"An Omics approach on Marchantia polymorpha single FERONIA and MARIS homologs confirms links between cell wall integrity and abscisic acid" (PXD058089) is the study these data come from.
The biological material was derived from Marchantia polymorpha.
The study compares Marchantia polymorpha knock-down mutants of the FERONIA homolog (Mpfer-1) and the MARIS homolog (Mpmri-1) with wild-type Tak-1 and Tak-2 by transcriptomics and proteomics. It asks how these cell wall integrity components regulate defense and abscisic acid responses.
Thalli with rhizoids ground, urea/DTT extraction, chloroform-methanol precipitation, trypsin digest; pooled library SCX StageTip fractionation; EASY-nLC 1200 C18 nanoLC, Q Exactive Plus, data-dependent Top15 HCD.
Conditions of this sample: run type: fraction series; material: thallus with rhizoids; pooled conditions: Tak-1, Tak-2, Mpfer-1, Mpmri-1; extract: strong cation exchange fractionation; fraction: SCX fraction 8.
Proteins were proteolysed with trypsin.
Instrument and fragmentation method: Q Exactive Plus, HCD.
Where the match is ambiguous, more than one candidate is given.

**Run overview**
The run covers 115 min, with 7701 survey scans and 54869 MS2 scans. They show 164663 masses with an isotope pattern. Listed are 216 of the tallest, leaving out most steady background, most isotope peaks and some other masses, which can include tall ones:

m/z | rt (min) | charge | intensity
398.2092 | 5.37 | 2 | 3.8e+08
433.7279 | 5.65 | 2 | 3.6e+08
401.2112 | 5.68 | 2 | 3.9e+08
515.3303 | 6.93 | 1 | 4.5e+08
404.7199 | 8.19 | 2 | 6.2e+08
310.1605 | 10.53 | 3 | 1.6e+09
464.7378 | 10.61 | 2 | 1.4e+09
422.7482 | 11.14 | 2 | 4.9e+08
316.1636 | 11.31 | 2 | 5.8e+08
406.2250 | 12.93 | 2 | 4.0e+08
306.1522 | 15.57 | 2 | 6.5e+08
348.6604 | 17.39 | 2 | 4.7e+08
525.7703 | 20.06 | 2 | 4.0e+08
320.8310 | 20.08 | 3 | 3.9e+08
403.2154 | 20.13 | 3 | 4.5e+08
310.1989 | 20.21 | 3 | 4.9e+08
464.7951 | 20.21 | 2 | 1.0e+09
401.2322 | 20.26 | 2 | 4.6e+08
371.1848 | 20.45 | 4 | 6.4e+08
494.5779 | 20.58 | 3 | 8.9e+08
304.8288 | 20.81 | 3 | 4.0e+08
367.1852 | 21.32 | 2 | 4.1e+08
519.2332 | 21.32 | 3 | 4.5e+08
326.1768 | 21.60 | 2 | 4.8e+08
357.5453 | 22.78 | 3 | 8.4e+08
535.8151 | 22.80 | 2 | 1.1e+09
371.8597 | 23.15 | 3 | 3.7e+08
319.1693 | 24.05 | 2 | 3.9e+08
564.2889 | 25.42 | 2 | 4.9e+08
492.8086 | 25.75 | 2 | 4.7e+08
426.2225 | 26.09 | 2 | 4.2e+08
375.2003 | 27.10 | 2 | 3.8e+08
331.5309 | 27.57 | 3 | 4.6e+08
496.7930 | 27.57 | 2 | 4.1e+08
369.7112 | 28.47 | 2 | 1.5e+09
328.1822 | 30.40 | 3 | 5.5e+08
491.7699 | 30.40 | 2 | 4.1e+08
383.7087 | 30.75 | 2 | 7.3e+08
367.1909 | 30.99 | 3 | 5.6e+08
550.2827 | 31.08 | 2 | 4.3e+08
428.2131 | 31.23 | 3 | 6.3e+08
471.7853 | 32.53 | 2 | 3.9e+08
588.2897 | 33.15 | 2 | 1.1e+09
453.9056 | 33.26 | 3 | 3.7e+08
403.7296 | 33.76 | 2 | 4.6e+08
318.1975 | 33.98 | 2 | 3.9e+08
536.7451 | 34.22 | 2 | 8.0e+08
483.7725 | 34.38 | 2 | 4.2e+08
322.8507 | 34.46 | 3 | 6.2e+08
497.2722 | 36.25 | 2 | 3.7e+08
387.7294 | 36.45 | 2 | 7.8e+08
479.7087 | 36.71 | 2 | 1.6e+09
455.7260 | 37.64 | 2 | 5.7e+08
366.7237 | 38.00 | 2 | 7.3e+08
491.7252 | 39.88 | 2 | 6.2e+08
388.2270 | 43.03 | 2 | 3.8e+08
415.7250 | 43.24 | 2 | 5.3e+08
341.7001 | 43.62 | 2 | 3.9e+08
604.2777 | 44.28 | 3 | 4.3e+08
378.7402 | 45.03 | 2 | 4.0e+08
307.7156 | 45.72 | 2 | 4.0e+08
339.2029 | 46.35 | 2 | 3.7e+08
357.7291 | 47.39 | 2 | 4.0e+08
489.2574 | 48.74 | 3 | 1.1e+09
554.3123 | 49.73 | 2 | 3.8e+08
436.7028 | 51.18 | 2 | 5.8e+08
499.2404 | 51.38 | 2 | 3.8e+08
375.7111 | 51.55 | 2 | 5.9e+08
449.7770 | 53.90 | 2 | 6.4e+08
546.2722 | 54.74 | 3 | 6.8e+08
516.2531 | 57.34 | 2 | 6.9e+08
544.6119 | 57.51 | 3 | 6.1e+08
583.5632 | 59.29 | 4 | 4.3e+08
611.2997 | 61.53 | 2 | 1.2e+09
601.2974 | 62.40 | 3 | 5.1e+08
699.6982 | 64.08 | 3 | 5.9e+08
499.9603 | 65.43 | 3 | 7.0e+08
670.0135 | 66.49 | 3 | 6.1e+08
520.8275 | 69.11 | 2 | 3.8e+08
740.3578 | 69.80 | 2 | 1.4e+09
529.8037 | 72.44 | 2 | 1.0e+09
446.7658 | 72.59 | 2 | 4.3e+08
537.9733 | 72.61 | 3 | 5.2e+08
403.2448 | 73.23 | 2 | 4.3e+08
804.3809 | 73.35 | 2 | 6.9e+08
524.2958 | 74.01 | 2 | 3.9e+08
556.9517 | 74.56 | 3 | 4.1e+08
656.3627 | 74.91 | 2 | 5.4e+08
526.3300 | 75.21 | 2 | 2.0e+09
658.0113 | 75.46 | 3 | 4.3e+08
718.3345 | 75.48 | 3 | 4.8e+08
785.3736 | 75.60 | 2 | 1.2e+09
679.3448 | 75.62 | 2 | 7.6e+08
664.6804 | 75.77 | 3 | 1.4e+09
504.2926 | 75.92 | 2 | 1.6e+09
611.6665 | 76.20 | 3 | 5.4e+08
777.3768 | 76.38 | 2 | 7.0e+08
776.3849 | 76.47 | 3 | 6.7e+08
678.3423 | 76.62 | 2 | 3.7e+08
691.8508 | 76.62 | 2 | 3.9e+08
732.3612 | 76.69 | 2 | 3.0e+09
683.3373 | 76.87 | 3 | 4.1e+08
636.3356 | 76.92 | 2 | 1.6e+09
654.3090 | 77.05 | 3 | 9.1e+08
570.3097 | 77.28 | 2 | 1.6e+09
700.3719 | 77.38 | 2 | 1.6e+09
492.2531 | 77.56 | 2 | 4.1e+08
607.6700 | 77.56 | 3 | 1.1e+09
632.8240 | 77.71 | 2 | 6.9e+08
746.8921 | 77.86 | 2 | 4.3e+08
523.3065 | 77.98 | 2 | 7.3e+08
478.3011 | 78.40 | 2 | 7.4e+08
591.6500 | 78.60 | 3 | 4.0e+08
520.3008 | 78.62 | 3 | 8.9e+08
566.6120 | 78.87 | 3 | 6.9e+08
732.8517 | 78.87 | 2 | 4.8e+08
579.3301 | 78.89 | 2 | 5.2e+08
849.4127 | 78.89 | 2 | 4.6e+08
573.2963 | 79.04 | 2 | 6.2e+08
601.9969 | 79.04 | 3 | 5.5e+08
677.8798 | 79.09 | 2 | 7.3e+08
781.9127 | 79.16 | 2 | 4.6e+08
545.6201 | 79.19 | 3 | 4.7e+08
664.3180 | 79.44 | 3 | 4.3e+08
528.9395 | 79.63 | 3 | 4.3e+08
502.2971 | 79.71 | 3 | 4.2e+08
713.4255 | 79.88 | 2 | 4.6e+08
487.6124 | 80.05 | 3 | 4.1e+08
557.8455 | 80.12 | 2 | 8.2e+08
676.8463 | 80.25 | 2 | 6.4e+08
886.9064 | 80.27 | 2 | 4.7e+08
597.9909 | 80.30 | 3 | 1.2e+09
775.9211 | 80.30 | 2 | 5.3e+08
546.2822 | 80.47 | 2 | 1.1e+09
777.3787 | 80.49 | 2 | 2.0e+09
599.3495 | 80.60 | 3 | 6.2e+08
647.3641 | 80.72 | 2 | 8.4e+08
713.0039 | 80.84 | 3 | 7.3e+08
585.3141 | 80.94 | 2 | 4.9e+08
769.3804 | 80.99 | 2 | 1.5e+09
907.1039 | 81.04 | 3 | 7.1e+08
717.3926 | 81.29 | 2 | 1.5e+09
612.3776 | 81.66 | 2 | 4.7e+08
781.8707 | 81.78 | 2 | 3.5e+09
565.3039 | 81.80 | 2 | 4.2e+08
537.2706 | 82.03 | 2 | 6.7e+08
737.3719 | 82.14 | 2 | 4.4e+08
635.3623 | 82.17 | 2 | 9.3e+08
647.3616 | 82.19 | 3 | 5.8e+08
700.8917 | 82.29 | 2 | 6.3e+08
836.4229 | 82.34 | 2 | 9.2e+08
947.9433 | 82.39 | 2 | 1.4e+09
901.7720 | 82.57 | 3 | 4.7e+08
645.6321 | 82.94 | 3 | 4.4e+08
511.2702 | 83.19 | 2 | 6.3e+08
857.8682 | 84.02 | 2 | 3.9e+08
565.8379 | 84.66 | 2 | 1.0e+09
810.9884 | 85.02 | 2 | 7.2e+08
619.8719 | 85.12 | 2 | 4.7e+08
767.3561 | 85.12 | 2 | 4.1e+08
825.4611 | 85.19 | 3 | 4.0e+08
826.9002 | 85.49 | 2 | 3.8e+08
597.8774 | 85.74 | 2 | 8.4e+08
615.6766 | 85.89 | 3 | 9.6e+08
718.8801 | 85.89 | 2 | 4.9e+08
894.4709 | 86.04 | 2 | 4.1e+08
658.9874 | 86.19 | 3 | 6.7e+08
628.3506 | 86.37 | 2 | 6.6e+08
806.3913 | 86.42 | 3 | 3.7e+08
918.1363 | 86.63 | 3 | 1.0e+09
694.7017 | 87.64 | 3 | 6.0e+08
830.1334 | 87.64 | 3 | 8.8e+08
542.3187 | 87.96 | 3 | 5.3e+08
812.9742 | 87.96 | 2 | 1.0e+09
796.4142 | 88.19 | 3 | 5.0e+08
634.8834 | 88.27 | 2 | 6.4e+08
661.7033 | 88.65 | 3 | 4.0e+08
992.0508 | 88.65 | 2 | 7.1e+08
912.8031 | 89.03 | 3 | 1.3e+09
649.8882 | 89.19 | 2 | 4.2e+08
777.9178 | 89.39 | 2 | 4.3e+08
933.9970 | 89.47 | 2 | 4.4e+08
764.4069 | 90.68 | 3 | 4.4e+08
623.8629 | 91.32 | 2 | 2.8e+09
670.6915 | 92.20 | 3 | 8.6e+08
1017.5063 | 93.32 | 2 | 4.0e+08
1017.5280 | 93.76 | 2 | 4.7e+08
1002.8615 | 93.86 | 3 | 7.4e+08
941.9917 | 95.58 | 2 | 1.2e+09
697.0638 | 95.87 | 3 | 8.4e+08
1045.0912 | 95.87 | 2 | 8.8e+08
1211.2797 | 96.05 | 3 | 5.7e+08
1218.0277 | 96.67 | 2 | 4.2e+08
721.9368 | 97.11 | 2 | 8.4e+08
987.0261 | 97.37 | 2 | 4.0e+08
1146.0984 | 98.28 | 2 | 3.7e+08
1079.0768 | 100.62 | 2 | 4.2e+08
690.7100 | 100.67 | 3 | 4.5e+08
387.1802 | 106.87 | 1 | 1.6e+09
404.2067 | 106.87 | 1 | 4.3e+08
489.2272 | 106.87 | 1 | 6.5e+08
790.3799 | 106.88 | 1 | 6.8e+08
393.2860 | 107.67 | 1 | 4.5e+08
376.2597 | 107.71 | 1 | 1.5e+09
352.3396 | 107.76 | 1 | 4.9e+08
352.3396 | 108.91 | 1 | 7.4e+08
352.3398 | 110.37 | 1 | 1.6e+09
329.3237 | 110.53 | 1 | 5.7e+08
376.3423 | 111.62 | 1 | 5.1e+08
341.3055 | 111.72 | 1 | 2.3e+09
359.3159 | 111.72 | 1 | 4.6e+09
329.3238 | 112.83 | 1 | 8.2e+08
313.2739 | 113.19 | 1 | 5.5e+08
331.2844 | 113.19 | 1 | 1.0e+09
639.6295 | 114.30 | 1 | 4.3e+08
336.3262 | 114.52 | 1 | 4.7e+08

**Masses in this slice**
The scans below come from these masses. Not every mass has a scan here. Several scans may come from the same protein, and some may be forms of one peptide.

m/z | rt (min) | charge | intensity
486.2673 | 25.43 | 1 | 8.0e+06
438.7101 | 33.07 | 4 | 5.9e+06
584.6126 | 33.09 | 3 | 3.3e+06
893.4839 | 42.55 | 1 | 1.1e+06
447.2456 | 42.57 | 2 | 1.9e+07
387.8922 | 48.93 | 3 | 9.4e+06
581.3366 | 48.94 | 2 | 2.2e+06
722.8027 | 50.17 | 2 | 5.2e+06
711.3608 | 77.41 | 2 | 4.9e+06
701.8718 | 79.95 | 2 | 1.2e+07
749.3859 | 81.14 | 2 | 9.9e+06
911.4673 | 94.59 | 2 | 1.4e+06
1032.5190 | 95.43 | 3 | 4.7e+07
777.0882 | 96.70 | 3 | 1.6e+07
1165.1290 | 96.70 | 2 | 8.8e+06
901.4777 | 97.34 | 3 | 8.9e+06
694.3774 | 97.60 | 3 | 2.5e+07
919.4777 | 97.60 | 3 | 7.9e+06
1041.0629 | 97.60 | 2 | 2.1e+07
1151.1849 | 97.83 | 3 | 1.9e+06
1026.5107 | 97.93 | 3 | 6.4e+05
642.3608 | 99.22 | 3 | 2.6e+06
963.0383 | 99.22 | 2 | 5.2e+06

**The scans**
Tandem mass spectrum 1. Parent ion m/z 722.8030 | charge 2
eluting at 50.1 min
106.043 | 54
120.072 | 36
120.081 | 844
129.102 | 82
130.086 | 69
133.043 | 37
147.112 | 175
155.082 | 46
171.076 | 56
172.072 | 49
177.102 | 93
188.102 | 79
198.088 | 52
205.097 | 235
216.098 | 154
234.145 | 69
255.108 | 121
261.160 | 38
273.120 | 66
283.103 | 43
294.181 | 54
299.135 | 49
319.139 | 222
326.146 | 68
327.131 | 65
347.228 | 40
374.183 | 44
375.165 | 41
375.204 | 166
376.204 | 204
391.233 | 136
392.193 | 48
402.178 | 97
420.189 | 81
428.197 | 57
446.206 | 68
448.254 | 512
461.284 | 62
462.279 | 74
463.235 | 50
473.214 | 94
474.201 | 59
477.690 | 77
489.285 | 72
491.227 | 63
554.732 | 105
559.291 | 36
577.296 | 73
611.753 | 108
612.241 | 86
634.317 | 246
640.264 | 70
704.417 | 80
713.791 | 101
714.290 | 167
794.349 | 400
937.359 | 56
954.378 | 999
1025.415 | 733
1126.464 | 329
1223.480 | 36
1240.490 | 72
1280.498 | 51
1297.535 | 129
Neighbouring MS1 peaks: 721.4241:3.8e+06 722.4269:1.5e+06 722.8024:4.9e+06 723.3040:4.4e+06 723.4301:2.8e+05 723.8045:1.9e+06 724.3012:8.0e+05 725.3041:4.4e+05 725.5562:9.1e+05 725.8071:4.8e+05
What each peak is: [(147.112, "y1"), (294.181, "y2"), (391.233, "y3"), (448.254, "y4"), (577.296, "y5"), (634.317, "y6"), (794.349, "y7"), (954.378, "y8"), (477.690, "y8^2"), (1025.415, "y9"), (1126.464, "y10"), (1297.535, "y12"), (205.097, "b2"), (319.139, "b3"), (420.189, "b4"), (491.227, "b5"), (129.102, "y1-H2O"), (130.086, "y1-NH3"), (559.291, "y5-H2O"), (937.359, "y8-NH3"), (554.732, "y10-H2O^2"), (1223.480, "y11-NH3"), (611.753, "y11-H2O^2"), (612.241, "y11-NH3^2"), (640.264, "y12-H2O^2"), (402.178, "b4-H2O"), (473.214, "b5-H2O"), (474.201, "b5-NH3"), (177.102, "a2"), (392.193, "a4"), (713.791, "precursor-H2O^2"), (714.290, "precursor-NH3^2"), (155.082, "internal-GP"), (172.072, "internal-GN"), (188.102, "internal-NT-CO"), (198.088, "internal-NT-H2O"), (216.098, "internal-NT"), (255.108, "internal-GNT-H2O"), (273.120, "internal-GNT"), (120.081, "Imm-F"), (133.043, "Imm-C(cam)")]
Proposed sequence: FGNTAC[Carbamidomethyl]C[Carbamidomethyl]GEGPFK
Estimated confidence: high
Other possibilities: none

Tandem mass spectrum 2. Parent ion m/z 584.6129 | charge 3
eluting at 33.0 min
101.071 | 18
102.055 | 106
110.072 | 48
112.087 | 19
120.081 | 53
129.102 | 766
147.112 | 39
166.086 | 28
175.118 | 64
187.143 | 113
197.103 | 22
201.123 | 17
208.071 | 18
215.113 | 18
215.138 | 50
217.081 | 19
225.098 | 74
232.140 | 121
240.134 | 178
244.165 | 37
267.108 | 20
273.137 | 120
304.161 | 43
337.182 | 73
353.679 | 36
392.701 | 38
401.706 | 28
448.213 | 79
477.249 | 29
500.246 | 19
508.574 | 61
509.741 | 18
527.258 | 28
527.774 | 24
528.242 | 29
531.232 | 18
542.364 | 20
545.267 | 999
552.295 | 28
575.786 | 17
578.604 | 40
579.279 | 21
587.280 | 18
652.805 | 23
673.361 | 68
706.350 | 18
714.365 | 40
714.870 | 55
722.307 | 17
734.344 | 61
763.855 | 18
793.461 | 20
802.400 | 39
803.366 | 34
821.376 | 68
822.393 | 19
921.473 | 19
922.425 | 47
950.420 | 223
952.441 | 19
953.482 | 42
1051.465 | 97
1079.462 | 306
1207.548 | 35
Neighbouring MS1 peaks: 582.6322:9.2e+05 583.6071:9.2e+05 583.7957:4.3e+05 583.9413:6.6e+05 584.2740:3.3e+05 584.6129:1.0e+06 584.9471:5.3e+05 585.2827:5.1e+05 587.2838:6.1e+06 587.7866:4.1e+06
What each peak is: [(175.118, "y1"), (232.140, "y2"), (448.213, "y4"), (545.267, "y5"), (273.137, "y5^2"), (673.361, "y6"), (337.182, "y6^2"), (802.400, "y7"), (401.706, "y7^2"), (509.741, "y9^2"), (508.574, "y13^3"), (500.246, "b4"), (587.280, "b5"), (734.344, "b6"), (821.376, "b7"), (950.420, "b8"), (1079.462, "b9"), (1207.548, "b10"), (652.805, "b11^2"), (215.113, "y2-NH3"), (527.258, "y5-H2O"), (528.242, "y5-NH3"), (392.701, "y7-H2O^2"), (803.366, "b7-H2O"), (531.232, "b9-H2O^2"), (201.123, "a2"), (706.350, "a6"), (922.425, "a8"), (1051.465, "a9"), (578.604, "precursor-H2O^3"), (217.081, "internal-SE"), (102.055, "Imm-E"), (112.087, "Imm-R-NH3"), (120.081, "Imm-F")]
Proposed sequence: IDRDSFSEEKPSEGR
Estimated confidence: high
Other possibilities: none

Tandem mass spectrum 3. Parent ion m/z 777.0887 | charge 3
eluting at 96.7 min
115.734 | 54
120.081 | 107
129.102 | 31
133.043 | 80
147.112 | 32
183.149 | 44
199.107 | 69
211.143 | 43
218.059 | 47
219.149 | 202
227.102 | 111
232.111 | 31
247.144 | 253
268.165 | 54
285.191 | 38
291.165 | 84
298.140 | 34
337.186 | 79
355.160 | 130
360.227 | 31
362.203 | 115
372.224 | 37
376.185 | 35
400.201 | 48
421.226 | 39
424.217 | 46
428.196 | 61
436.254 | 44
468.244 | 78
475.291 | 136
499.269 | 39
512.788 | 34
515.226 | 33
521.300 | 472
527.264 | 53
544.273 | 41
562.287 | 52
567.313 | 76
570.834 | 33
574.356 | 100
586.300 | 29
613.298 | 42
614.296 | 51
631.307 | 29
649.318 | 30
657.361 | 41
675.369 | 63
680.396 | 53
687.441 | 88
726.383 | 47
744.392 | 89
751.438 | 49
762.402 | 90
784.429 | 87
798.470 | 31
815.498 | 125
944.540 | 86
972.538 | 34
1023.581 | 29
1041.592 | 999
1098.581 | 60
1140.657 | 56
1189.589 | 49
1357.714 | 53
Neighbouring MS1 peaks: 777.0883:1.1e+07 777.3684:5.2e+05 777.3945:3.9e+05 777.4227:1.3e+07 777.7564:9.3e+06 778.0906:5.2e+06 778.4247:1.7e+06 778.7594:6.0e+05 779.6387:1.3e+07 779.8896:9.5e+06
What each peak is: [(147.112, "y1"), (291.165, "y3"), (362.203, "y4"), (475.291, "y5"), (574.356, "y6"), (687.441, "y7"), (815.498, "y8"), (944.540, "y9"), (1041.592, "y10"), (521.300, "y10^2"), (1140.657, "y11"), (570.834, "y11^2"), (1357.714, "y13"), (784.429, "y15^2"), (247.144, "b2"), (360.227, "b3"), (562.287, "b5"), (675.369, "b6"), (762.402, "b7"), (972.538, "b9"), (1189.589, "b11"), (129.102, "y1-H2O"), (798.470, "y8-NH3"), (1023.581, "y10-H2O"), (512.788, "y10-NH3^2"), (544.273, "b5-H2O"), (657.361, "b6-H2O"), (744.392, "b7-H2O"), (219.149, "a2"), (183.149, "internal-PL-CO"), (199.107, "internal-PE-CO"), (211.143, "internal-PL"), (218.059, "internal-GC[Carbamidomethyl]"), (227.102, "internal-PE"), (268.165, "internal-PLG"), (355.160, "internal-PEQ"), (376.185, "internal-FID"), (428.196, "internal-PLGC[Carbamidomethyl]"), (468.244, "internal-PEQL"), (527.264, "internal-PLGC[Carbamidomethyl]V"), (567.313, "internal-PEQLV"), (680.396, "internal-PEQLVL"), (120.081, "Imm-F"), (133.043, "Imm-C(cam)")]
Proposed sequence: VFIDSLSPLGC[Carbamidomethyl]VPEQLVLAGSK
Estimated confidence: high
Other possibilities: none

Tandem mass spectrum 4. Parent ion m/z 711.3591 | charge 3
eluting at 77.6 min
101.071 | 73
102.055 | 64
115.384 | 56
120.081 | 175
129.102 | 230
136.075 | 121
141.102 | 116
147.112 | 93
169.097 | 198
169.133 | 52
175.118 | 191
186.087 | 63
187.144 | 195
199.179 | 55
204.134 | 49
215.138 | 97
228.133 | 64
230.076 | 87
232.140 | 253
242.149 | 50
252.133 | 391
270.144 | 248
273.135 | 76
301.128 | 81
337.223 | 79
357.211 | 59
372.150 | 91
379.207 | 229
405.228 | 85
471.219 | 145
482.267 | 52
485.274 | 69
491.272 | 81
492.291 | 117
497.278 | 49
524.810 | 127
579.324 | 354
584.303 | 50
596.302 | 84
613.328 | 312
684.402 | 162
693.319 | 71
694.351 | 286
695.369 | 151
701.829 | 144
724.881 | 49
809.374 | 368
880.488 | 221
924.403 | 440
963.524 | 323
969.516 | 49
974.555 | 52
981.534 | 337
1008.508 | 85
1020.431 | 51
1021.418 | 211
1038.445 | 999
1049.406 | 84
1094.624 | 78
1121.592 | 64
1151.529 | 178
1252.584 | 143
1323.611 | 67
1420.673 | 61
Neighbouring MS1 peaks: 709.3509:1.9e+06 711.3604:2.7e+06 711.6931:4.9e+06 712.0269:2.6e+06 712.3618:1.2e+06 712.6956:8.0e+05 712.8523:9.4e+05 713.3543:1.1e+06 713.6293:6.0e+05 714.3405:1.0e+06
What each peak is: [(175.118, "y1"), (232.140, "y2"), (379.207, "y3"), (492.291, "y4"), (579.324, "y5"), (694.351, "y6"), (809.374, "y7"), (924.403, "y8"), (1038.445, "y9"), (1151.529, "y10"), (1252.584, "y11"), (1323.611, "y12"), (1420.673, "y13"), (357.211, "b3"), (485.274, "b5"), (613.328, "b6"), (405.228, "b8^2"), (880.488, "b9"), (981.534, "b10"), (491.272, "b10^2"), (1094.624, "b11"), (1020.431, "y9-H2O"), (1021.418, "y9-NH3"), (701.829, "y13-H2O^2"), (596.302, "b6-NH3"), (695.369, "b7-NH3"), (963.524, "b10-H2O"), (482.267, "b10-H2O^2"), (141.102, "internal-PA-CO"), (169.097, "internal-PA"), (186.087, "internal-GQ"), (187.144, "internal-TI-CO"), (215.138, "internal-TI"), (228.133, "internal-QV"), (230.076, "internal-ND"), (252.133, "internal-PAT-H2O"), (270.144, "internal-PAT"), (372.150, "internal-DAGQ"), (101.071, "Imm-Q"), (120.081, "Imm-F")]
Proposed sequence: KLDAGQVPATINDDDSLFGR
Estimated confidence: high
Other possibilities: none

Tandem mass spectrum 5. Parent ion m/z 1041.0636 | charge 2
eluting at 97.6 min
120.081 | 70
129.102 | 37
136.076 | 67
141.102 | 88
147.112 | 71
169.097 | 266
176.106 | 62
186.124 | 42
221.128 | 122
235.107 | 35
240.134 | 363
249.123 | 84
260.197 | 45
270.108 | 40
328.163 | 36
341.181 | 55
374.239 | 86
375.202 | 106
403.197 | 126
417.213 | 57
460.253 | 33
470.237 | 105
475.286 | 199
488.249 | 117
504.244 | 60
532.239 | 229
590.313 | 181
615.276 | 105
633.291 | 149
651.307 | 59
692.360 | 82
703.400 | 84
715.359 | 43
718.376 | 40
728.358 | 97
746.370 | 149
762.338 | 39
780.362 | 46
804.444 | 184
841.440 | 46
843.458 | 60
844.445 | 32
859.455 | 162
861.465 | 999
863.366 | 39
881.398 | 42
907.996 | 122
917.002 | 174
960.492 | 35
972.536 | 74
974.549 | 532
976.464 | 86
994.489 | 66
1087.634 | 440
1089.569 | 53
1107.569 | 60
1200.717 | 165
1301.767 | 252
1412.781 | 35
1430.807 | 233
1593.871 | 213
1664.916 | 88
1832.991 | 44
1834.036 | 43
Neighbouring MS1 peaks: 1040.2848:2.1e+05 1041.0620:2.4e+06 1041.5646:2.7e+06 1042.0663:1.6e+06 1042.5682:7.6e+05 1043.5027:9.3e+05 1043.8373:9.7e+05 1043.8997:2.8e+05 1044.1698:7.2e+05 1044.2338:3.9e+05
What each peak is: [(147.112, "y1"), (260.197, "y2"), (374.239, "y3"), (475.286, "y4"), (590.313, "y5"), (703.400, "y6"), (804.444, "y7"), (861.465, "y8"), (974.549, "y9"), (1087.634, "y10"), (1200.717, "y11"), (1301.767, "y12"), (1430.807, "y13"), (1593.871, "y14"), (1664.916, "y15"), (1832.991, "y17"), (917.002, "y17^2"), (249.123, "b2"), (417.213, "b4"), (488.249, "b5"), (651.307, "b6"), (780.362, "b7"), (881.398, "b8"), (994.489, "b9"), (1107.569, "b10"), (129.102, "y1-H2O"), (843.458, "y8-H2O"), (844.445, "y8-NH3"), (907.996, "y17-H2O^2"), (328.163, "b3-H2O"), (470.237, "b5-H2O"), (762.338, "b7-H2O"), (1089.569, "b10-H2O"), (221.128, "a2"), (460.253, "a5"), (141.102, "internal-PA-CO"), (169.097, "internal-PA"), (235.107, "internal-AY"), (240.134, "internal-PAA"), (341.181, "internal-TPAA"), (403.197, "internal-PAAY"), (532.239, "internal-PAAYE"), (633.291, "internal-PAAYET"), (120.081, "Imm-F"), (136.076, "Imm-Y")]
Proposed sequence: FTPAAYETLLLGTIDTNLK
Estimated confidence: high
Other possibilities: none

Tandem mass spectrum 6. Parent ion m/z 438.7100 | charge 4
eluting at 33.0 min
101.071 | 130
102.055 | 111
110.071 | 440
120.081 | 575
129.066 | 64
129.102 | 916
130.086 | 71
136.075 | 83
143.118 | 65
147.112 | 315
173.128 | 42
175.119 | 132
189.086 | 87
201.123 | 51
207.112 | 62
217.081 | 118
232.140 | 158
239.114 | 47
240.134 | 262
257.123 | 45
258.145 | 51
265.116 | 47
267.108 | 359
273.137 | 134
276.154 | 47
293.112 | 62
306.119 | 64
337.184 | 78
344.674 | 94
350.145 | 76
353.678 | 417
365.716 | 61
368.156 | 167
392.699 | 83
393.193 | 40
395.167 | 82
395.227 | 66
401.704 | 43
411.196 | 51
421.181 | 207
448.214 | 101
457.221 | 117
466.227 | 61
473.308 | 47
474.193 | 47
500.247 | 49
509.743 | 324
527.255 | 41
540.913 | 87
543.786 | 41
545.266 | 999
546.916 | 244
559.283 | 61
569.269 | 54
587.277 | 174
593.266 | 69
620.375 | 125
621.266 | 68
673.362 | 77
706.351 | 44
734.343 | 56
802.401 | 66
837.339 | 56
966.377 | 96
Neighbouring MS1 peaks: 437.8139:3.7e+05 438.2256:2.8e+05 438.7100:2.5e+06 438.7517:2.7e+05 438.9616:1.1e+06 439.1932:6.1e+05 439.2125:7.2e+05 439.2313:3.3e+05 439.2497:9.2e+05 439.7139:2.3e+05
The same neutral mass as scan 2, at another charge and at about the same time. Recurring here: that scan's y4, y5, y5^2, y6, y6^2, y7, y7^2 and y9^2.
What each peak is: [(175.119, "y1"), (232.140, "y2"), (448.214, "y4"), (545.266, "y5"), (273.137, "y5^2"), (673.362, "y6"), (337.184, "y6^2"), (802.401, "y7"), (401.704, "y7^2"), (466.227, "y8^2"), (509.743, "y9^2"), (546.916, "y14^3"), (500.247, "b4"), (587.277, "b5"), (734.343, "b6"), (411.196, "b7^2"), (527.255, "y5-H2O"), (392.699, "y7-H2O^2"), (393.193, "y7-NH3^2"), (457.221, "y8-H2O^2"), (569.269, "b5-H2O"), (201.123, "a2"), (559.283, "a5"), (706.351, "a6"), (189.086, "internal-SE-CO"), (217.081, "internal-SE"), (240.134, "internal-EK-H2O"), (258.145, "internal-EK"), (474.193, "internal-DRDS"), (102.055, "Imm-E"), (120.081, "Imm-F")]
Proposed sequence: IDRDSFSEEKPSEGR
Estimated confidence: high
Other possibilities: none

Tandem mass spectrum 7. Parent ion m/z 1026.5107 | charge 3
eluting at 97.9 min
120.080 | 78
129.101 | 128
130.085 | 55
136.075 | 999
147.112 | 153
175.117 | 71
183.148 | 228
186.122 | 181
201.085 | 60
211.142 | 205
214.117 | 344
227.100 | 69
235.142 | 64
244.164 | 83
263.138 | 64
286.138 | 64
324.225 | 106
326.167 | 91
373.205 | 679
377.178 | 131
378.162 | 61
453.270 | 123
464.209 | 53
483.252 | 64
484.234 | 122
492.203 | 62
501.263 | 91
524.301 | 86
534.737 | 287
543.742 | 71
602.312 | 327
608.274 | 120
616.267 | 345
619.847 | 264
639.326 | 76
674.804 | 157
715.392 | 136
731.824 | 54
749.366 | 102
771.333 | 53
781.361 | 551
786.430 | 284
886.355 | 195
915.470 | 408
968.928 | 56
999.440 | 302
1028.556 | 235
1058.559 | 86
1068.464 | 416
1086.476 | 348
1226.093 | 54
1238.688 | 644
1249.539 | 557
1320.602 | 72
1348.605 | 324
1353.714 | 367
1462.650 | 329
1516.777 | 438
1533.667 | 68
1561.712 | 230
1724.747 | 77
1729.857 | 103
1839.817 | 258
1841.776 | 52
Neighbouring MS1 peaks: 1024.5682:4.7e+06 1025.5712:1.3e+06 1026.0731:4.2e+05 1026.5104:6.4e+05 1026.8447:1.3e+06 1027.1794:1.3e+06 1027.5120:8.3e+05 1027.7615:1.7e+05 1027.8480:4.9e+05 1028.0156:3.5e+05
What each peak is: [(147.112, "y1"), (373.205, "y3"), (501.263, "y4"), (602.312, "y5"), (715.392, "y6"), (786.430, "y7"), (915.470, "y8"), (1028.556, "y9"), (1238.688, "y11"), (619.847, "y11^2"), (1353.714, "y12"), (1516.777, "y13"), (608.274, "b5"), (771.333, "b6"), (886.355, "b7"), (999.440, "b8"), (1086.476, "b9"), (543.742, "b9^2"), (1249.539, "b10"), (1348.605, "b11"), (674.804, "b11^2"), (1462.650, "b12"), (731.824, "b12^2"), (1561.712, "b13"), (781.361, "b13^2"), (1839.817, "b15"), (968.928, "b16^2"), (129.101, "y1-H2O"), (130.085, "y1-NH3"), (483.252, "y4-H2O"), (484.234, "y4-NH3"), (1068.464, "b9-H2O"), (534.737, "b9-H2O^2"), (616.267, "b10-H2O^2"), (183.148, "internal-PL-CO"), (186.122, "internal-VN-CO"), (201.085, "internal-EA"), (211.142, "internal-PL"), (214.117, "internal-VN"), (227.100, "internal-PE"), (235.142, "internal-YV-CO"), (263.138, "internal-YV"), (324.225, "internal-PLL"), (326.167, "internal-DPL"), (377.178, "internal-YVN"), (378.162, "internal-VYD"), (453.270, "internal-PLLE"), (464.209, "internal-SYVN"), (492.203, "internal-NVYD"), (524.301, "internal-PLLEA"), (136.075, "Imm-Y")]
Proposed sequence: [Gln->pyro-Glu]-QQRPDYDLSYVNVYDPLLEAITQPEK
Estimated confidence: high
Other possibilities: none

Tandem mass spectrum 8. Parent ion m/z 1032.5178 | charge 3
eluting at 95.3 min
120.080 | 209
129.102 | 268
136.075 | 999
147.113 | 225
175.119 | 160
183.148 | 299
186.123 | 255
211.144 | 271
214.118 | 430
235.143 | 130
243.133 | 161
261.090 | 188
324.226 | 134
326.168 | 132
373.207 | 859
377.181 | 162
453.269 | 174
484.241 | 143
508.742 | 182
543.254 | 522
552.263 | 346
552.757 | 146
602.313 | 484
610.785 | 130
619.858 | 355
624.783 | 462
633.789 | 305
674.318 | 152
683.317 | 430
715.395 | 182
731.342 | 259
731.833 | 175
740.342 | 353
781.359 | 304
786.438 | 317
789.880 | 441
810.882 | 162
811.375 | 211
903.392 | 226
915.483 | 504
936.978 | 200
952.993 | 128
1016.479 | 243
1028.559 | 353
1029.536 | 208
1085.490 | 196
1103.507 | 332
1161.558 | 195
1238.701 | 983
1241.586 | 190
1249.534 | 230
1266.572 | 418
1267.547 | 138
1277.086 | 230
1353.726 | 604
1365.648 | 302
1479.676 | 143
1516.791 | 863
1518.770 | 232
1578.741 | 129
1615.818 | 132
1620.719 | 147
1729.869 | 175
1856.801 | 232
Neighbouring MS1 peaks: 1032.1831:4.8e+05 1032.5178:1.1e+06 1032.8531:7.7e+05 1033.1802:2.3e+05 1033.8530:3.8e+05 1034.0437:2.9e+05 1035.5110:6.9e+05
What each peak is: [(147.113, "y1"), (373.207, "y3"), (602.313, "y5"), (715.395, "y6"), (786.438, "y7"), (915.483, "y8"), (1028.559, "y9"), (1238.701, "y11"), (619.858, "y11^2"), (1353.726, "y12"), (1516.791, "y13"), (1729.869, "y15"), (903.392, "b7"), (1016.479, "b8"), (508.742, "b8^2"), (1103.507, "b9"), (552.263, "b9^2"), (1266.572, "b10"), (633.789, "b10^2"), (1365.648, "b11"), (683.317, "b11^2"), (1479.676, "b12"), (740.342, "b12^2"), (1578.741, "b13"), (789.880, "b13^2"), (129.102, "y1-H2O"), (484.241, "y4-NH3"), (1085.490, "b9-H2O"), (543.254, "b9-H2O^2"), (1249.534, "b10-NH3"), (624.783, "b10-H2O^2"), (674.318, "b11-H2O^2"), (731.342, "b12-H2O^2"), (731.833, "b12-NH3^2"), (781.359, "b13-NH3^2"), (183.148, "internal-PL-CO"), (186.123, "internal-VN-CO"), (211.144, "internal-PL"), (214.118, "internal-VN"), (243.133, "internal-LE"), (324.226, "internal-PLL"), (326.168, "internal-DPL"), (377.181, "internal-YVN"), (453.269, "internal-PLLE"), (136.075, "Imm-Y")]
Proposed sequence: QQRPDYDLSYVNVYDPLLEAITQPEK as its M+1 isotope
Estimated confidence: high
Other possibilities: none

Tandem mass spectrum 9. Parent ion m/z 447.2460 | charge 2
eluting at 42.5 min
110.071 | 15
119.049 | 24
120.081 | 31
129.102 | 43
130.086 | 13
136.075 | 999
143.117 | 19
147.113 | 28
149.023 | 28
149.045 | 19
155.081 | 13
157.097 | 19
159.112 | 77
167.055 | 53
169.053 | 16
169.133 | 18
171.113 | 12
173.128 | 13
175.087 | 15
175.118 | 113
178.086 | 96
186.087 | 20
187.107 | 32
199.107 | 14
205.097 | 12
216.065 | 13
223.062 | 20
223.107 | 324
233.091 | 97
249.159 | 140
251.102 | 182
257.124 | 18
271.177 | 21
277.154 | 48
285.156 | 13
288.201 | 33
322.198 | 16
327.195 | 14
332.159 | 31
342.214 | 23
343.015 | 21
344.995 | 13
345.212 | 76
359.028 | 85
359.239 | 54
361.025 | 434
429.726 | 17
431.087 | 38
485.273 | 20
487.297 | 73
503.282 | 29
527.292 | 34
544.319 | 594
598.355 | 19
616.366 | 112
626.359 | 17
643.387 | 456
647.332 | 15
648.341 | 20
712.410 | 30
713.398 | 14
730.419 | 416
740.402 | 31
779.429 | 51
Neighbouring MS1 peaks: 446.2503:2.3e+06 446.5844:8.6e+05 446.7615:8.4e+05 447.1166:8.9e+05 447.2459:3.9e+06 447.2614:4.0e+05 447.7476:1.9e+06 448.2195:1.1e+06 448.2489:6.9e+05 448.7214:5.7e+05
What each peak is: [(175.118, "y1"), (288.201, "y2"), (359.239, "y3"), (487.297, "y4"), (544.319, "y5"), (643.387, "y6"), (322.198, "y6^2"), (730.419, "y7"), (251.102, "b2"), (271.177, "y2-NH3"), (342.214, "y3-NH3"), (527.292, "y5-NH3"), (626.359, "y6-NH3"), (712.410, "y7-H2O"), (713.398, "y7-NH3"), (233.091, "b2-H2O"), (332.159, "b3-H2O"), (223.107, "a2"), (129.102, "internal-VG-CO"), (157.097, "internal-VG"), (159.112, "internal-SV-CO"), (186.087, "internal-GQ"), (187.107, "internal-SV"), (257.124, "internal-GQA"), (285.156, "internal-VGQ"), (136.075, "Imm-Y")]
Proposed sequence: YSVGQALR
Estimated confidence: high
Other possibilities: none

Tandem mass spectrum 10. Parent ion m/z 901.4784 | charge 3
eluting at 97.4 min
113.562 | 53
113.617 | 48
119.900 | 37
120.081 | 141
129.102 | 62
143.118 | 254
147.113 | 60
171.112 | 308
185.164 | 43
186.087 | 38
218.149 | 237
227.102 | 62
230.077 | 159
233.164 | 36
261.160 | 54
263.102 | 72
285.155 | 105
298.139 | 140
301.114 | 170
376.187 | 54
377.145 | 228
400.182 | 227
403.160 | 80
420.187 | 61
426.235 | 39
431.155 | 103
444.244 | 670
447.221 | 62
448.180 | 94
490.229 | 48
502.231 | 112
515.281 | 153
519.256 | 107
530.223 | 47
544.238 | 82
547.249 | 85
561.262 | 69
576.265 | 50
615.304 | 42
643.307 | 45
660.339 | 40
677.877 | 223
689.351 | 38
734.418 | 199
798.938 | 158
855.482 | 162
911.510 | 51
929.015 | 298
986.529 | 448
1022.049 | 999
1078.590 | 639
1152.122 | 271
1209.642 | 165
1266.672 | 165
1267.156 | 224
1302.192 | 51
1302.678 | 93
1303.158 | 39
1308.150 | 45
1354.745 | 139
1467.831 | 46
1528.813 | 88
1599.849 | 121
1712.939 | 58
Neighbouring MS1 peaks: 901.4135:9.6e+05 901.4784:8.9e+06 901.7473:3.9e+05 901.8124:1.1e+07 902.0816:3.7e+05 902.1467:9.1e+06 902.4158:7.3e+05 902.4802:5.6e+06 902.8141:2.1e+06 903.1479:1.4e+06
What each peak is: [(147.113, "y1"), (218.149, "y2"), (444.244, "y4"), (515.281, "y5"), (1354.745, "y12"), (677.877, "y12^2"), (1467.831, "y13"), (734.418, "y13^2"), (798.938, "y14^2"), (855.482, "y15^2"), (929.015, "y16^2"), (986.529, "y17^2"), (1022.049, "y18^2"), (1078.590, "y19^2"), (1152.122, "y20^2"), (1209.642, "y21^2"), (171.112, "b2"), (285.155, "b3"), (400.182, "b4"), (547.249, "b5"), (660.339, "b6"), (129.102, "y1-H2O"), (426.235, "y4-H2O"), (530.223, "b5-NH3"), (643.307, "b6-NH3"), (143.118, "a2"), (519.256, "a5"), (186.087, "internal-AN"), (227.102, "internal-PE"), (230.077, "internal-ND"), (233.164, "internal-FL-CO"), (261.160, "internal-FL"), (263.102, "internal-DF"), (298.139, "internal-APE"), (301.114, "internal-AND"), (376.187, "internal-DFL"), (377.145, "internal-NDF"), (447.221, "internal-DFLA"), (448.180, "internal-ANDF"), (490.229, "internal-NDFL"), (120.081, "Imm-F")]
Proposed sequence: VANDFLADFLEIPRPVNYLAPEAK
Estimated confidence: high
Other possibilities: none

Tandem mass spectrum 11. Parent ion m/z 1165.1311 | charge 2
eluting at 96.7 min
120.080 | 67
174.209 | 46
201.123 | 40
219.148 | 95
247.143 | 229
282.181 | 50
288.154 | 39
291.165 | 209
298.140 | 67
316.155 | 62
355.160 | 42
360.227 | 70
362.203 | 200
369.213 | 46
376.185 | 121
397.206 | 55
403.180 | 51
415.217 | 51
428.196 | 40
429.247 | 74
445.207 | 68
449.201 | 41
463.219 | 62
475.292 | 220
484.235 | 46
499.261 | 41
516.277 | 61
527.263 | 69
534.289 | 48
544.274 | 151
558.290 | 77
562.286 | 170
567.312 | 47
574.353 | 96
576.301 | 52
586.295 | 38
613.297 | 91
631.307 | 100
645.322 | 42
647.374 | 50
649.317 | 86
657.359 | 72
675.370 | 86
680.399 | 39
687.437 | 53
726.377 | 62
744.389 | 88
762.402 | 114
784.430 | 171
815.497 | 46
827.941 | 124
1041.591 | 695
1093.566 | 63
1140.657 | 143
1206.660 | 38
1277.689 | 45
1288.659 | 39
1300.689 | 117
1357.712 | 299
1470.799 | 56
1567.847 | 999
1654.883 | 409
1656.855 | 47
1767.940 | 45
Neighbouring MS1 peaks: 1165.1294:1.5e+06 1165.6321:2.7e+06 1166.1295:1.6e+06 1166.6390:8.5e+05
The same neutral mass as scan 3, at another charge and at about the same time. The peaks in common include scan 3's y4, y6, y7, y8, y10, y11, y13 and y15^2.
What each peak is: [(291.165, "y3"), (362.203, "y4"), (574.353, "y6"), (687.437, "y7"), (815.497, "y8"), (1041.591, "y10"), (1140.657, "y11"), (1300.689, "y12"), (1357.712, "y13"), (1470.799, "y14"), (1567.847, "y15"), (784.430, "y15^2"), (1654.883, "y16"), (827.941, "y16^2"), (247.143, "b2"), (360.227, "b3"), (562.286, "b5"), (675.370, "b6"), (762.402, "b7"), (1288.659, "b12"), (544.274, "b5-H2O"), (657.359, "b6-H2O"), (744.389, "b7-H2O"), (219.148, "a2"), (534.289, "a5"), (647.374, "a6"), (201.123, "internal-SL"), (288.154, "internal-SLS"), (355.160, "internal-PEQ"), (376.185, "internal-FID"), (403.180, "internal-DSLS"), (428.196, "internal-PLGC[Carbamidomethyl]"), (463.219, "internal-FIDS"), (527.263, "internal-PLGC[Carbamidomethyl]V"), (567.312, "internal-PEQLV"), (680.399, "internal-PEQLVL"), (120.080, "Imm-F")]
Proposed sequence: VFIDSLSPLGC[Carbamidomethyl]VPEQLVLAGSK
Estimated confidence: high
Other possibilities: none

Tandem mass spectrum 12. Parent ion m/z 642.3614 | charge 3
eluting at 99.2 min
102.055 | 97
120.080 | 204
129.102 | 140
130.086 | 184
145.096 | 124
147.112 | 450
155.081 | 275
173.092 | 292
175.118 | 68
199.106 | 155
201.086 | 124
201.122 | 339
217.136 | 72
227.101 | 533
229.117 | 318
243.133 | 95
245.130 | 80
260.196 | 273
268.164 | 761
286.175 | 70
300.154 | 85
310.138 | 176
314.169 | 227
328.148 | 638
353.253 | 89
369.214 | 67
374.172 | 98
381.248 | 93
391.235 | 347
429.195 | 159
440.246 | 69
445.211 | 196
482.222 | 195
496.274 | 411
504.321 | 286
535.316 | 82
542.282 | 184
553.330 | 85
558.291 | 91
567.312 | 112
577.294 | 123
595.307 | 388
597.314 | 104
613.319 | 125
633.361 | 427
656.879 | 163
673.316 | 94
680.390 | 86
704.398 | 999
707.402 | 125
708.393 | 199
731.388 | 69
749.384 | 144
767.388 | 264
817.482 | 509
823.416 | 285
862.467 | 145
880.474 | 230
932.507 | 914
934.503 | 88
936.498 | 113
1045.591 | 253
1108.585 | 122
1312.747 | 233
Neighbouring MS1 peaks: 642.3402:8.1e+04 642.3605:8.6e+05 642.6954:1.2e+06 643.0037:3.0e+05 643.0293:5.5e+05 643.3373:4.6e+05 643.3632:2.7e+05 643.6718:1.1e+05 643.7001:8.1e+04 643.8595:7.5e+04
What each peak is: [(147.112, "y1"), (260.196, "y2"), (391.235, "y3"), (504.321, "y4"), (633.361, "y5"), (704.398, "y6"), (817.482, "y7"), (932.507, "y8"), (1045.591, "y9"), (1312.747, "y12"), (656.879, "y12^2"), (707.402, "y13^2"), (173.092, "b2"), (286.175, "b3"), (613.319, "b6"), (767.388, "b8"), (880.474, "b9"), (1108.585, "b11"), (129.102, "y1-H2O"), (130.086, "y1-NH3"), (155.081, "b2-H2O"), (268.164, "b3-H2O"), (595.307, "b6-H2O"), (749.384, "b8-H2O"), (862.467, "b9-H2O"), (145.096, "a2"), (199.106, "internal-TP"), (201.086, "internal-AE"), (201.122, "internal-LD-CO"), (217.136, "internal-IM-CO"), (227.101, "internal-PE"), (229.117, "internal-LD"), (243.133, "internal-EI"), (245.130, "internal-IM"), (300.154, "internal-DLA"), (310.138, "internal-PET-H2O"), (314.169, "internal-LAE"), (328.148, "internal-PET"), (369.214, "internal-TPGL"), (374.172, "internal-EIM"), (381.248, "internal-PGLL"), (429.195, "internal-DLAE"), (445.211, "internal-AEIM"), (482.222, "internal-PETPG"), (496.274, "internal-PGLLD"), (102.055, "Imm-E")]
Proposed sequence: ATLPETPGLLDLAEIMIK
Estimated confidence: high
Other possibilities: none

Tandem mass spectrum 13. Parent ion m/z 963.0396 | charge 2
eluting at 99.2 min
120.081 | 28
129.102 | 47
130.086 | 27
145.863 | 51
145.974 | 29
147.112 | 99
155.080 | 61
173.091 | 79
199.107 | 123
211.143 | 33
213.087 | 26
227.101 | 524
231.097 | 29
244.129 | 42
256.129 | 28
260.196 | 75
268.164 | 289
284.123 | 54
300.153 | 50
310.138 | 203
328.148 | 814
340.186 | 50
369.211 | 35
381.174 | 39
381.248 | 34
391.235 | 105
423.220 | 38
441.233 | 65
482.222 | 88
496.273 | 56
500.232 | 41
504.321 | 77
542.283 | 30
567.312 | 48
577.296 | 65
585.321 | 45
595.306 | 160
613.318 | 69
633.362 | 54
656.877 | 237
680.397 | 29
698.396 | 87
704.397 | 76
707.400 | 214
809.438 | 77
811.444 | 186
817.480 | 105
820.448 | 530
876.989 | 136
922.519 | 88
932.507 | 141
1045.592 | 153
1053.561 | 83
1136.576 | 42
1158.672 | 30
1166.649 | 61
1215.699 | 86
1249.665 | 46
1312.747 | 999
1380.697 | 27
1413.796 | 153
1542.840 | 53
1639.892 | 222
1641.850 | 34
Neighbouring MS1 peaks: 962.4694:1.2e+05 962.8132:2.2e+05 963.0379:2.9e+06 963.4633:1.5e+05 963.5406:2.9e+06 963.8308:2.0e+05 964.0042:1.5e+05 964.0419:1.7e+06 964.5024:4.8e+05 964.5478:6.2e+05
The same neutral mass as scan 12, in a different charge state and at about the same time. Shared peaks include that scan's y5, y6, y7, y8, y9, y12, y12^2 and y13^2.
What each peak is: [(147.112, "y1"), (260.196, "y2"), (391.235, "y3"), (504.321, "y4"), (633.362, "y5"), (704.397, "y6"), (817.480, "y7"), (932.507, "y8"), (1045.592, "y9"), (1158.672, "y10"), (1215.699, "y11"), (1312.747, "y12"), (656.877, "y12^2"), (1413.796, "y13"), (707.400, "y13^2"), (1542.840, "y14"), (1639.892, "y15"), (820.448, "y15^2"), (876.989, "y16^2"), (173.091, "b2"), (613.318, "b6"), (129.102, "y1-H2O"), (130.086, "y1-NH3"), (698.396, "y13-H2O^2"), (811.444, "y15-H2O^2"), (155.080, "b2-H2O"), (268.164, "b3-H2O"), (595.306, "b6-H2O"), (585.321, "a6"), (199.107, "internal-TP"), (211.143, "internal-LP"), (213.087, "internal-ET-H2O"), (227.101, "internal-PE"), (231.097, "internal-ET"), (256.129, "internal-TPG"), (300.153, "internal-DLA"), (310.138, "internal-PET-H2O"), (328.148, "internal-PET"), (340.186, "internal-LPE"), (369.211, "internal-TPGL"), (381.248, "internal-PGLL"), (441.233, "internal-TLPE"), (482.222, "internal-PETPG"), (496.273, "internal-PGLLD")]
Proposed sequence: ATLPETPGLLDLAEIMIK
Estimated confidence: high
Other possibilities: none

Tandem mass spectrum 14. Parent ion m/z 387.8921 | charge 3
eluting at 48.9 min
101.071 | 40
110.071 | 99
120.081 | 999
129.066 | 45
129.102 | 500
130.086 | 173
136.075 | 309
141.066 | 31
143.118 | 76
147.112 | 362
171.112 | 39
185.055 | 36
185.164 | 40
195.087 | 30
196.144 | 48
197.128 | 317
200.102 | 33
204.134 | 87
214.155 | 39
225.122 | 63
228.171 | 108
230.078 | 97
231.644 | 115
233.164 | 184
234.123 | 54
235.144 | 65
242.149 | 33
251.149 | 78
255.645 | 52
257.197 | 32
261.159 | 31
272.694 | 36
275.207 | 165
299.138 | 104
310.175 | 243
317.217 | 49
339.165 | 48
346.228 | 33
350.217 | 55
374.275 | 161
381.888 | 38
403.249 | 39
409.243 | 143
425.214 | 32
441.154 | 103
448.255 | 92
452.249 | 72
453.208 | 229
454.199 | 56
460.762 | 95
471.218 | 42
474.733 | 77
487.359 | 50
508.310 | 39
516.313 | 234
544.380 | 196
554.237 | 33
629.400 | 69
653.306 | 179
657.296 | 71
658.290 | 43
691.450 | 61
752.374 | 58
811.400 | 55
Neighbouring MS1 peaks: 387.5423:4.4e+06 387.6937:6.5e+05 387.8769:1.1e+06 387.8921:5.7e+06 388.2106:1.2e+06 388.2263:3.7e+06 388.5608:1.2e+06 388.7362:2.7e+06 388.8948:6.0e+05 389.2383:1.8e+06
What each peak is: [(147.112, "y1"), (275.207, "y2"), (374.275, "y3"), (487.359, "y4"), (544.380, "y5"), (272.694, "y5^2"), (691.450, "y6"), (346.228, "y6^2"), (403.249, "y7^2"), (460.762, "y8^2"), (242.149, "b2"), (471.218, "b4"), (129.102, "y1-H2O"), (130.086, "y1-NH3"), (257.197, "y2-H2O"), (452.249, "y8-NH3^2"), (225.122, "b2-NH3"), (339.165, "b3-H2O"), (453.208, "b4-H2O"), (657.296, "b6-H2O"), (101.071, "a1"), (214.155, "a2"), (381.888, "precursor-H2O^3"), (143.118, "internal-GI-CO"), (171.112, "internal-GI"), (228.171, "internal-VK"), (230.078, "internal-DN"), (120.081, "Imm-F")]
Proposed sequence: QLDNFGIVKK
Estimated confidence: high
Other possibilities: none

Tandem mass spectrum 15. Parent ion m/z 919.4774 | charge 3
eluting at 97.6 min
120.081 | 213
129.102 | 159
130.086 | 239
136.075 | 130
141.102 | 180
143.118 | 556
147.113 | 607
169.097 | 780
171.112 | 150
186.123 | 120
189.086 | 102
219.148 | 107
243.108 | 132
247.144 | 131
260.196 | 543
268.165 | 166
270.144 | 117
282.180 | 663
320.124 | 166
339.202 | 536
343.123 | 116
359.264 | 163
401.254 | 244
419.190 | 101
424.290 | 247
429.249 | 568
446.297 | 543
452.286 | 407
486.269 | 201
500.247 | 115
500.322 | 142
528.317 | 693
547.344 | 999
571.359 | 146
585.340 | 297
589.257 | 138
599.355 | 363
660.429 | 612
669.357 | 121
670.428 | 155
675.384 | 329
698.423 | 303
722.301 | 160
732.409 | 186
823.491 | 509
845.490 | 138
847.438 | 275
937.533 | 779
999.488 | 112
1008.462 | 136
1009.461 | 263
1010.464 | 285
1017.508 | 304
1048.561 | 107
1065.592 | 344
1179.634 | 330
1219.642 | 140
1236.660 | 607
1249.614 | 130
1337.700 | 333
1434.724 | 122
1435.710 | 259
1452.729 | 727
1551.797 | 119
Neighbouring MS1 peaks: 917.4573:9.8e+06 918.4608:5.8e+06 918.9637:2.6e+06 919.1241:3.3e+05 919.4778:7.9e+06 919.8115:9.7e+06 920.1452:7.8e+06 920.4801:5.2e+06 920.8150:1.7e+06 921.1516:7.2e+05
What each peak is: [(147.113, "y1"), (260.196, "y2"), (359.264, "y3"), (446.297, "y4"), (547.344, "y5"), (660.429, "y6"), (823.491, "y7"), (937.533, "y8"), (1065.592, "y9"), (1179.634, "y10"), (1236.660, "y11"), (1337.700, "y12"), (669.357, "y12^2"), (1452.729, "y13"), (1551.797, "y14"), (171.112, "b2"), (268.165, "b3"), (339.202, "b4"), (452.286, "b5"), (599.355, "b6"), (698.423, "b7"), (845.490, "b8"), (129.102, "y1-H2O"), (130.086, "y1-NH3"), (1048.561, "y9-NH3"), (1434.724, "y13-H2O"), (1435.710, "y13-NH3"), (143.118, "a2"), (424.290, "a5"), (571.359, "a6"), (670.428, "a7"), (141.102, "internal-PA-CO"), (169.097, "internal-PA"), (189.086, "internal-ST"), (219.148, "internal-FV-CO"), (243.108, "internal-NQ"), (247.144, "internal-FV"), (282.180, "internal-IPA"), (320.124, "internal-FGD"), (419.190, "internal-VFGD"), (429.249, "internal-PALF"), (528.317, "internal-PALFV"), (675.384, "internal-PALFVF"), (120.081, "Imm-F"), (136.075, "Imm-Y")]
Proposed sequence: GIPALFVFGDSTVDTGNQNYITSVIK
Estimated confidence: high
Other possibilities: none

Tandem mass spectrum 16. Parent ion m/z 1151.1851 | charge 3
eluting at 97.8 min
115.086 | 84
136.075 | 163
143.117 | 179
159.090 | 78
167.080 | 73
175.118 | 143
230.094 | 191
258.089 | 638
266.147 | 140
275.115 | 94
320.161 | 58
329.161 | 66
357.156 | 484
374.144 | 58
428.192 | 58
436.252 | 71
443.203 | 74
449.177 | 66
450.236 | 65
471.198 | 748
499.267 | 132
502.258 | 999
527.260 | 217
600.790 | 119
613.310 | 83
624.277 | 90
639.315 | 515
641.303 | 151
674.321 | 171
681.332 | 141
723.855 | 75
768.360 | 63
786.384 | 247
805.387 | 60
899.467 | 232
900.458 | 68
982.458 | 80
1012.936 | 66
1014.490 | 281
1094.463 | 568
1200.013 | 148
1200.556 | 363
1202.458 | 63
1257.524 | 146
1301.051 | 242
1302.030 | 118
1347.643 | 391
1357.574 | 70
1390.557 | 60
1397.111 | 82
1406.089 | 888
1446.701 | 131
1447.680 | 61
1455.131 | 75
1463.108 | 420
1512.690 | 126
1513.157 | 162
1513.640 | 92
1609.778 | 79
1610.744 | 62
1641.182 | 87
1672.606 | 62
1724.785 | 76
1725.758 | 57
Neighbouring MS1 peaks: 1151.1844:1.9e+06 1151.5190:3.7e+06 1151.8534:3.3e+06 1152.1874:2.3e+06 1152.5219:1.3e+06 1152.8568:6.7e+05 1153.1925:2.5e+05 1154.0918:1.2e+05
What each peak is: [(175.118, "y1"), (502.258, "y4"), (639.315, "y5"), (320.161, "y5^2"), (786.384, "y6"), (899.467, "y7"), (450.236, "y7^2"), (1014.490, "y8"), (600.790, "y9^2"), (1347.643, "y10"), (674.321, "y10^2"), (1446.701, "y11"), (723.855, "y11^2"), (1609.778, "y12"), (805.387, "y12^2"), (1724.785, "y13"), (1200.013, "y19^2"), (1257.524, "y20^2"), (1301.051, "y21^2"), (1357.574, "y22^2"), (428.192, "b4"), (527.260, "b5"), (641.303, "b6"), (1397.111, "y23-H2O^2"), (624.277, "b6-NH3"), (143.117, "a2"), (499.267, "a5"), (613.310, "a6"), (230.094, "internal-PC[Carbamidomethyl]-CO"), (258.089, "internal-PC[Carbamidomethyl]"), (357.156, "internal-PC[Carbamidomethyl]V"), (374.144, "internal-C[Carbamidomethyl]VN"), (449.177, "internal-FWD"), (471.198, "internal-PC[Carbamidomethyl]VN"), (681.332, "internal-PC[Carbamidomethyl]VNPI"), (136.075, "Imm-Y"), (159.090, "Imm-W")]
Proposed sequence: GLPC[Carbamidomethyl]VNPISDVC[Carbamidomethyl]DNADDYVFWDLFHPTER
Estimated confidence: high
Other possibilities: none

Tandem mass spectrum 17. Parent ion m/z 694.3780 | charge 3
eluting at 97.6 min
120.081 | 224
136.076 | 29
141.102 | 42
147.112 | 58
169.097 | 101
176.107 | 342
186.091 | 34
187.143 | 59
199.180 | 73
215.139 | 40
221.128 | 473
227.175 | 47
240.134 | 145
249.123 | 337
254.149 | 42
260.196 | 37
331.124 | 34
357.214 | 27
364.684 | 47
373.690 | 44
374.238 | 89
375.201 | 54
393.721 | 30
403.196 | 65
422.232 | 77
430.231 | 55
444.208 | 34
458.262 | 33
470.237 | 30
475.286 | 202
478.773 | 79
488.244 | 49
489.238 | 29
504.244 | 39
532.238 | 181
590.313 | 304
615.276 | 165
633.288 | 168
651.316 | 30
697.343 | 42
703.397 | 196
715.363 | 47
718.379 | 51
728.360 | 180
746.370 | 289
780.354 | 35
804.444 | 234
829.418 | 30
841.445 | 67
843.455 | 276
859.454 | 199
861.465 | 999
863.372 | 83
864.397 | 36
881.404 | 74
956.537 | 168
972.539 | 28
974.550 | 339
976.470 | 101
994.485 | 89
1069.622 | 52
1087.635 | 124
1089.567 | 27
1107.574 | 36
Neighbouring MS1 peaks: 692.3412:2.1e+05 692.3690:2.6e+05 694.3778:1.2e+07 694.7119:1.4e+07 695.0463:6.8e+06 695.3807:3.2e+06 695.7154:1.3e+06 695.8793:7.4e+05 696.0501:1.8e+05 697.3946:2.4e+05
Same neutral mass as scan 5, in a different charge state and at about the same time. Shared peaks include scan 5's y3, y4, y5, y6, y7, y8, y9 and y10.
What each peak is: [(147.112, "y1"), (260.196, "y2"), (374.238, "y3"), (475.286, "y4"), (590.313, "y5"), (703.397, "y6"), (804.444, "y7"), (861.465, "y8"), (974.550, "y9"), (1087.635, "y10"), (249.123, "b2"), (488.244, "b5"), (651.316, "b6"), (780.354, "b7"), (881.404, "b8"), (994.485, "b9"), (1107.574, "b10"), (357.214, "y3-NH3"), (458.262, "y4-NH3"), (393.721, "y7-H2O^2"), (843.455, "y8-H2O"), (422.232, "y8-H2O^2"), (956.537, "y9-H2O"), (478.773, "y9-H2O^2"), (1069.622, "y10-H2O"), (470.237, "b5-H2O"), (976.470, "b9-H2O"), (1089.567, "b10-H2O"), (221.128, "a2"), (141.102, "internal-PA-CO"), (169.097, "internal-PA"), (187.143, "internal-TL-CO"), (199.180, "internal-LL-CO"), (215.139, "internal-TL"), (227.175, "internal-LL"), (240.134, "internal-PAA"), (331.124, "internal-DTN"), (403.196, "internal-PAAY"), (444.208, "internal-IDTN"), (532.238, "internal-PAAYE"), (633.288, "internal-PAAYET"), (120.081, "Imm-F"), (136.076, "Imm-Y")]
Proposed sequence: FTPAAYETLLLGTIDTNLK
Estimated confidence: high
Other possibilities: none

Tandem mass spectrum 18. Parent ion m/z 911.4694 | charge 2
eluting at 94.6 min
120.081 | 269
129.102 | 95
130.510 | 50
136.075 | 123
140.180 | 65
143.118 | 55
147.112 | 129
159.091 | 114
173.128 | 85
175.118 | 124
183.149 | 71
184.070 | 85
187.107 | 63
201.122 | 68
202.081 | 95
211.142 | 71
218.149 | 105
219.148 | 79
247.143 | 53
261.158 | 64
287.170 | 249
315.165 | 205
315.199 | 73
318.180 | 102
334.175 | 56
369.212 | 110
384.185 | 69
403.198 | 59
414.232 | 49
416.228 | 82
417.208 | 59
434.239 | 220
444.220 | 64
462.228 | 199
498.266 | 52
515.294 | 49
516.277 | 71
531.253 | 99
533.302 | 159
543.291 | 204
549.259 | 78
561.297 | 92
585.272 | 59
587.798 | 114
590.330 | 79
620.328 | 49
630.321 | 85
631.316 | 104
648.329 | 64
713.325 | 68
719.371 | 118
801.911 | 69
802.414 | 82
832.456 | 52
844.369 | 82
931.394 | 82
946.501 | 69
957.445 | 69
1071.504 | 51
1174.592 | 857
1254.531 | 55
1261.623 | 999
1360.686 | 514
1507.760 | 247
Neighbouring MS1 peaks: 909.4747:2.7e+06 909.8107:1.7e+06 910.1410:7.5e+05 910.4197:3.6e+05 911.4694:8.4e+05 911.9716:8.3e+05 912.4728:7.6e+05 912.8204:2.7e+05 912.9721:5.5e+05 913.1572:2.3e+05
What each peak is: [(147.112, "y1"), (218.149, "y2"), (590.330, "y5"), (719.371, "y6"), (832.456, "y7"), (946.501, "y8"), (1174.592, "y10"), (587.798, "y10^2"), (1261.623, "y11"), (631.316, "y11^2"), (1360.686, "y12"), (1507.760, "y13"), (202.081, "b3"), (315.165, "b4"), (462.228, "b5"), (561.297, "b6"), (648.329, "b7"), (129.102, "y1-H2O"), (201.122, "y2-NH3"), (801.911, "y14-H2O^2"), (802.414, "y14-NH3^2"), (184.070, "b3-H2O"), (444.220, "b5-H2O"), (543.291, "b6-H2O"), (630.321, "b7-H2O"), (287.170, "a4"), (434.239, "a5"), (533.302, "a6"), (187.107, "internal-VS"), (219.148, "internal-FV-CO"), (247.143, "internal-FV"), (261.158, "internal-LF"), (318.180, "internal-GLF"), (334.175, "internal-FVS"), (713.325, "internal-PMNLEQ"), (120.081, "Imm-F")]
Proposed sequence: GSGLFVSPMNLEQMIAK
Estimated confidence: high
Other possibilities: none

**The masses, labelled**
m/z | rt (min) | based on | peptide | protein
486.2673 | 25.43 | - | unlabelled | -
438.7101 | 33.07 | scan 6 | IDRDSFSEEKPSEGR | Uncharacterized protein (A0AAF6AKZ8)
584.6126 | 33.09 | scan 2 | IDRDSFSEEKPSEGR | Uncharacterized protein (A0AAF6AKZ8)
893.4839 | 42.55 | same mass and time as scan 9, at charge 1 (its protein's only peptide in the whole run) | YSVGQALR | Tyrosinase copper-binding domain-containing protein (A0A176VDF6) (rests on one peptide)
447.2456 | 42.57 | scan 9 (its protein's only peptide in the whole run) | YSVGQALR | Tyrosinase copper-binding domain-containing protein (A0A176VDF6) (rests on one peptide)
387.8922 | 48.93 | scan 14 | QLDNFGIVKK | GDSL esterase/lipase (A0A176WR89)
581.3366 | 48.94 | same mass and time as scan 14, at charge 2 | QLDNFGIVKK | GDSL esterase/lipase (A0A176WR89)
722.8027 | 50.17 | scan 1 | FGNTAC[Carbamidomethyl]C[Carbamidomethyl]GEGPFK | GDSL esterase/lipase (A0A176WR89)
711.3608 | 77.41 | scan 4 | KLDAGQVPATINDDDSLFGR | Uncharacterized protein (A0AAF6AKZ8)
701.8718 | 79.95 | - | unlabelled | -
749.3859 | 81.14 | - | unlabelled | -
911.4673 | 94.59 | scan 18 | GSGLFVSPMNLEQMIAK | GDSL esterase/lipase (A0A176WR89)
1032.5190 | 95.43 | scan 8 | QQRPDYDLSYVNVYDPLLEAITQPEK as its M+1 isotope | GDSL esterase/lipase (A0A176WR89)
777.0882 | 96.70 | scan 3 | VFIDSLSPLGC[Carbamidomethyl]VPEQLVLAGSK | GDSL esterase/lipase (A0A176WR89)
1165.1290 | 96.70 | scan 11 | VFIDSLSPLGC[Carbamidomethyl]VPEQLVLAGSK | GDSL esterase/lipase (A0A176WR89)
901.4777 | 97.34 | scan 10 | VANDFLADFLEIPRPVNYLAPEAK | GDSL esterase/lipase (A0A176WR89)
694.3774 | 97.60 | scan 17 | FTPAAYETLLLGTIDTNLK | GDSL esterase/lipase (A0A176WR89)
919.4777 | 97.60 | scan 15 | GIPALFVFGDSTVDTGNQNYITSVIK | GDSL esterase/lipase (A0A176WR89)
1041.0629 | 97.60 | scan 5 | FTPAAYETLLLGTIDTNLK | GDSL esterase/lipase (A0A176WR89)
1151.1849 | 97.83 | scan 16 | GLPC[Carbamidomethyl]VNPISDVC[Carbamidomethyl]DNADDYVFWDLFHPTER | GDSL esterase/lipase (A0A176WR89)
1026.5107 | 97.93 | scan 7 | [Gln->pyro-Glu]-QQRPDYDLSYVNVYDPLLEAITQPEK | GDSL esterase/lipase (A0A176WR89)
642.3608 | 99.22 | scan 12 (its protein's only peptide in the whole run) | ATLPETPGLLDLAEIMIK | AB hydrolase-1 domain-containing protein (A0A176W4F1) (rests on one peptide)
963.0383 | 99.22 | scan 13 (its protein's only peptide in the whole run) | ATLPETPGLLDLAEIMIK | AB hydrolase-1 domain-containing protein (A0A176W4F1) (rests on one peptide)

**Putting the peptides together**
- Scans 1, 3, 5, 7, 8, 10, 11, 14, 15, 16, 17 and 18: 9 peptides of GDSL esterase/lipase (AXG93_1154s1020, A0A176WR89). These scans cover residues 30-55, 79-102, 135-144, 187-205, 215-236, 264-289, 294-335 and 347-363 of its 365 residues.
- Scans 2, 4 and 6: 2 peptides of Uncharacterized protein (Mp_1g03150, A0AAF6AKZ8). These scans cover residues 96-115 and 191-205 of its 474 residues.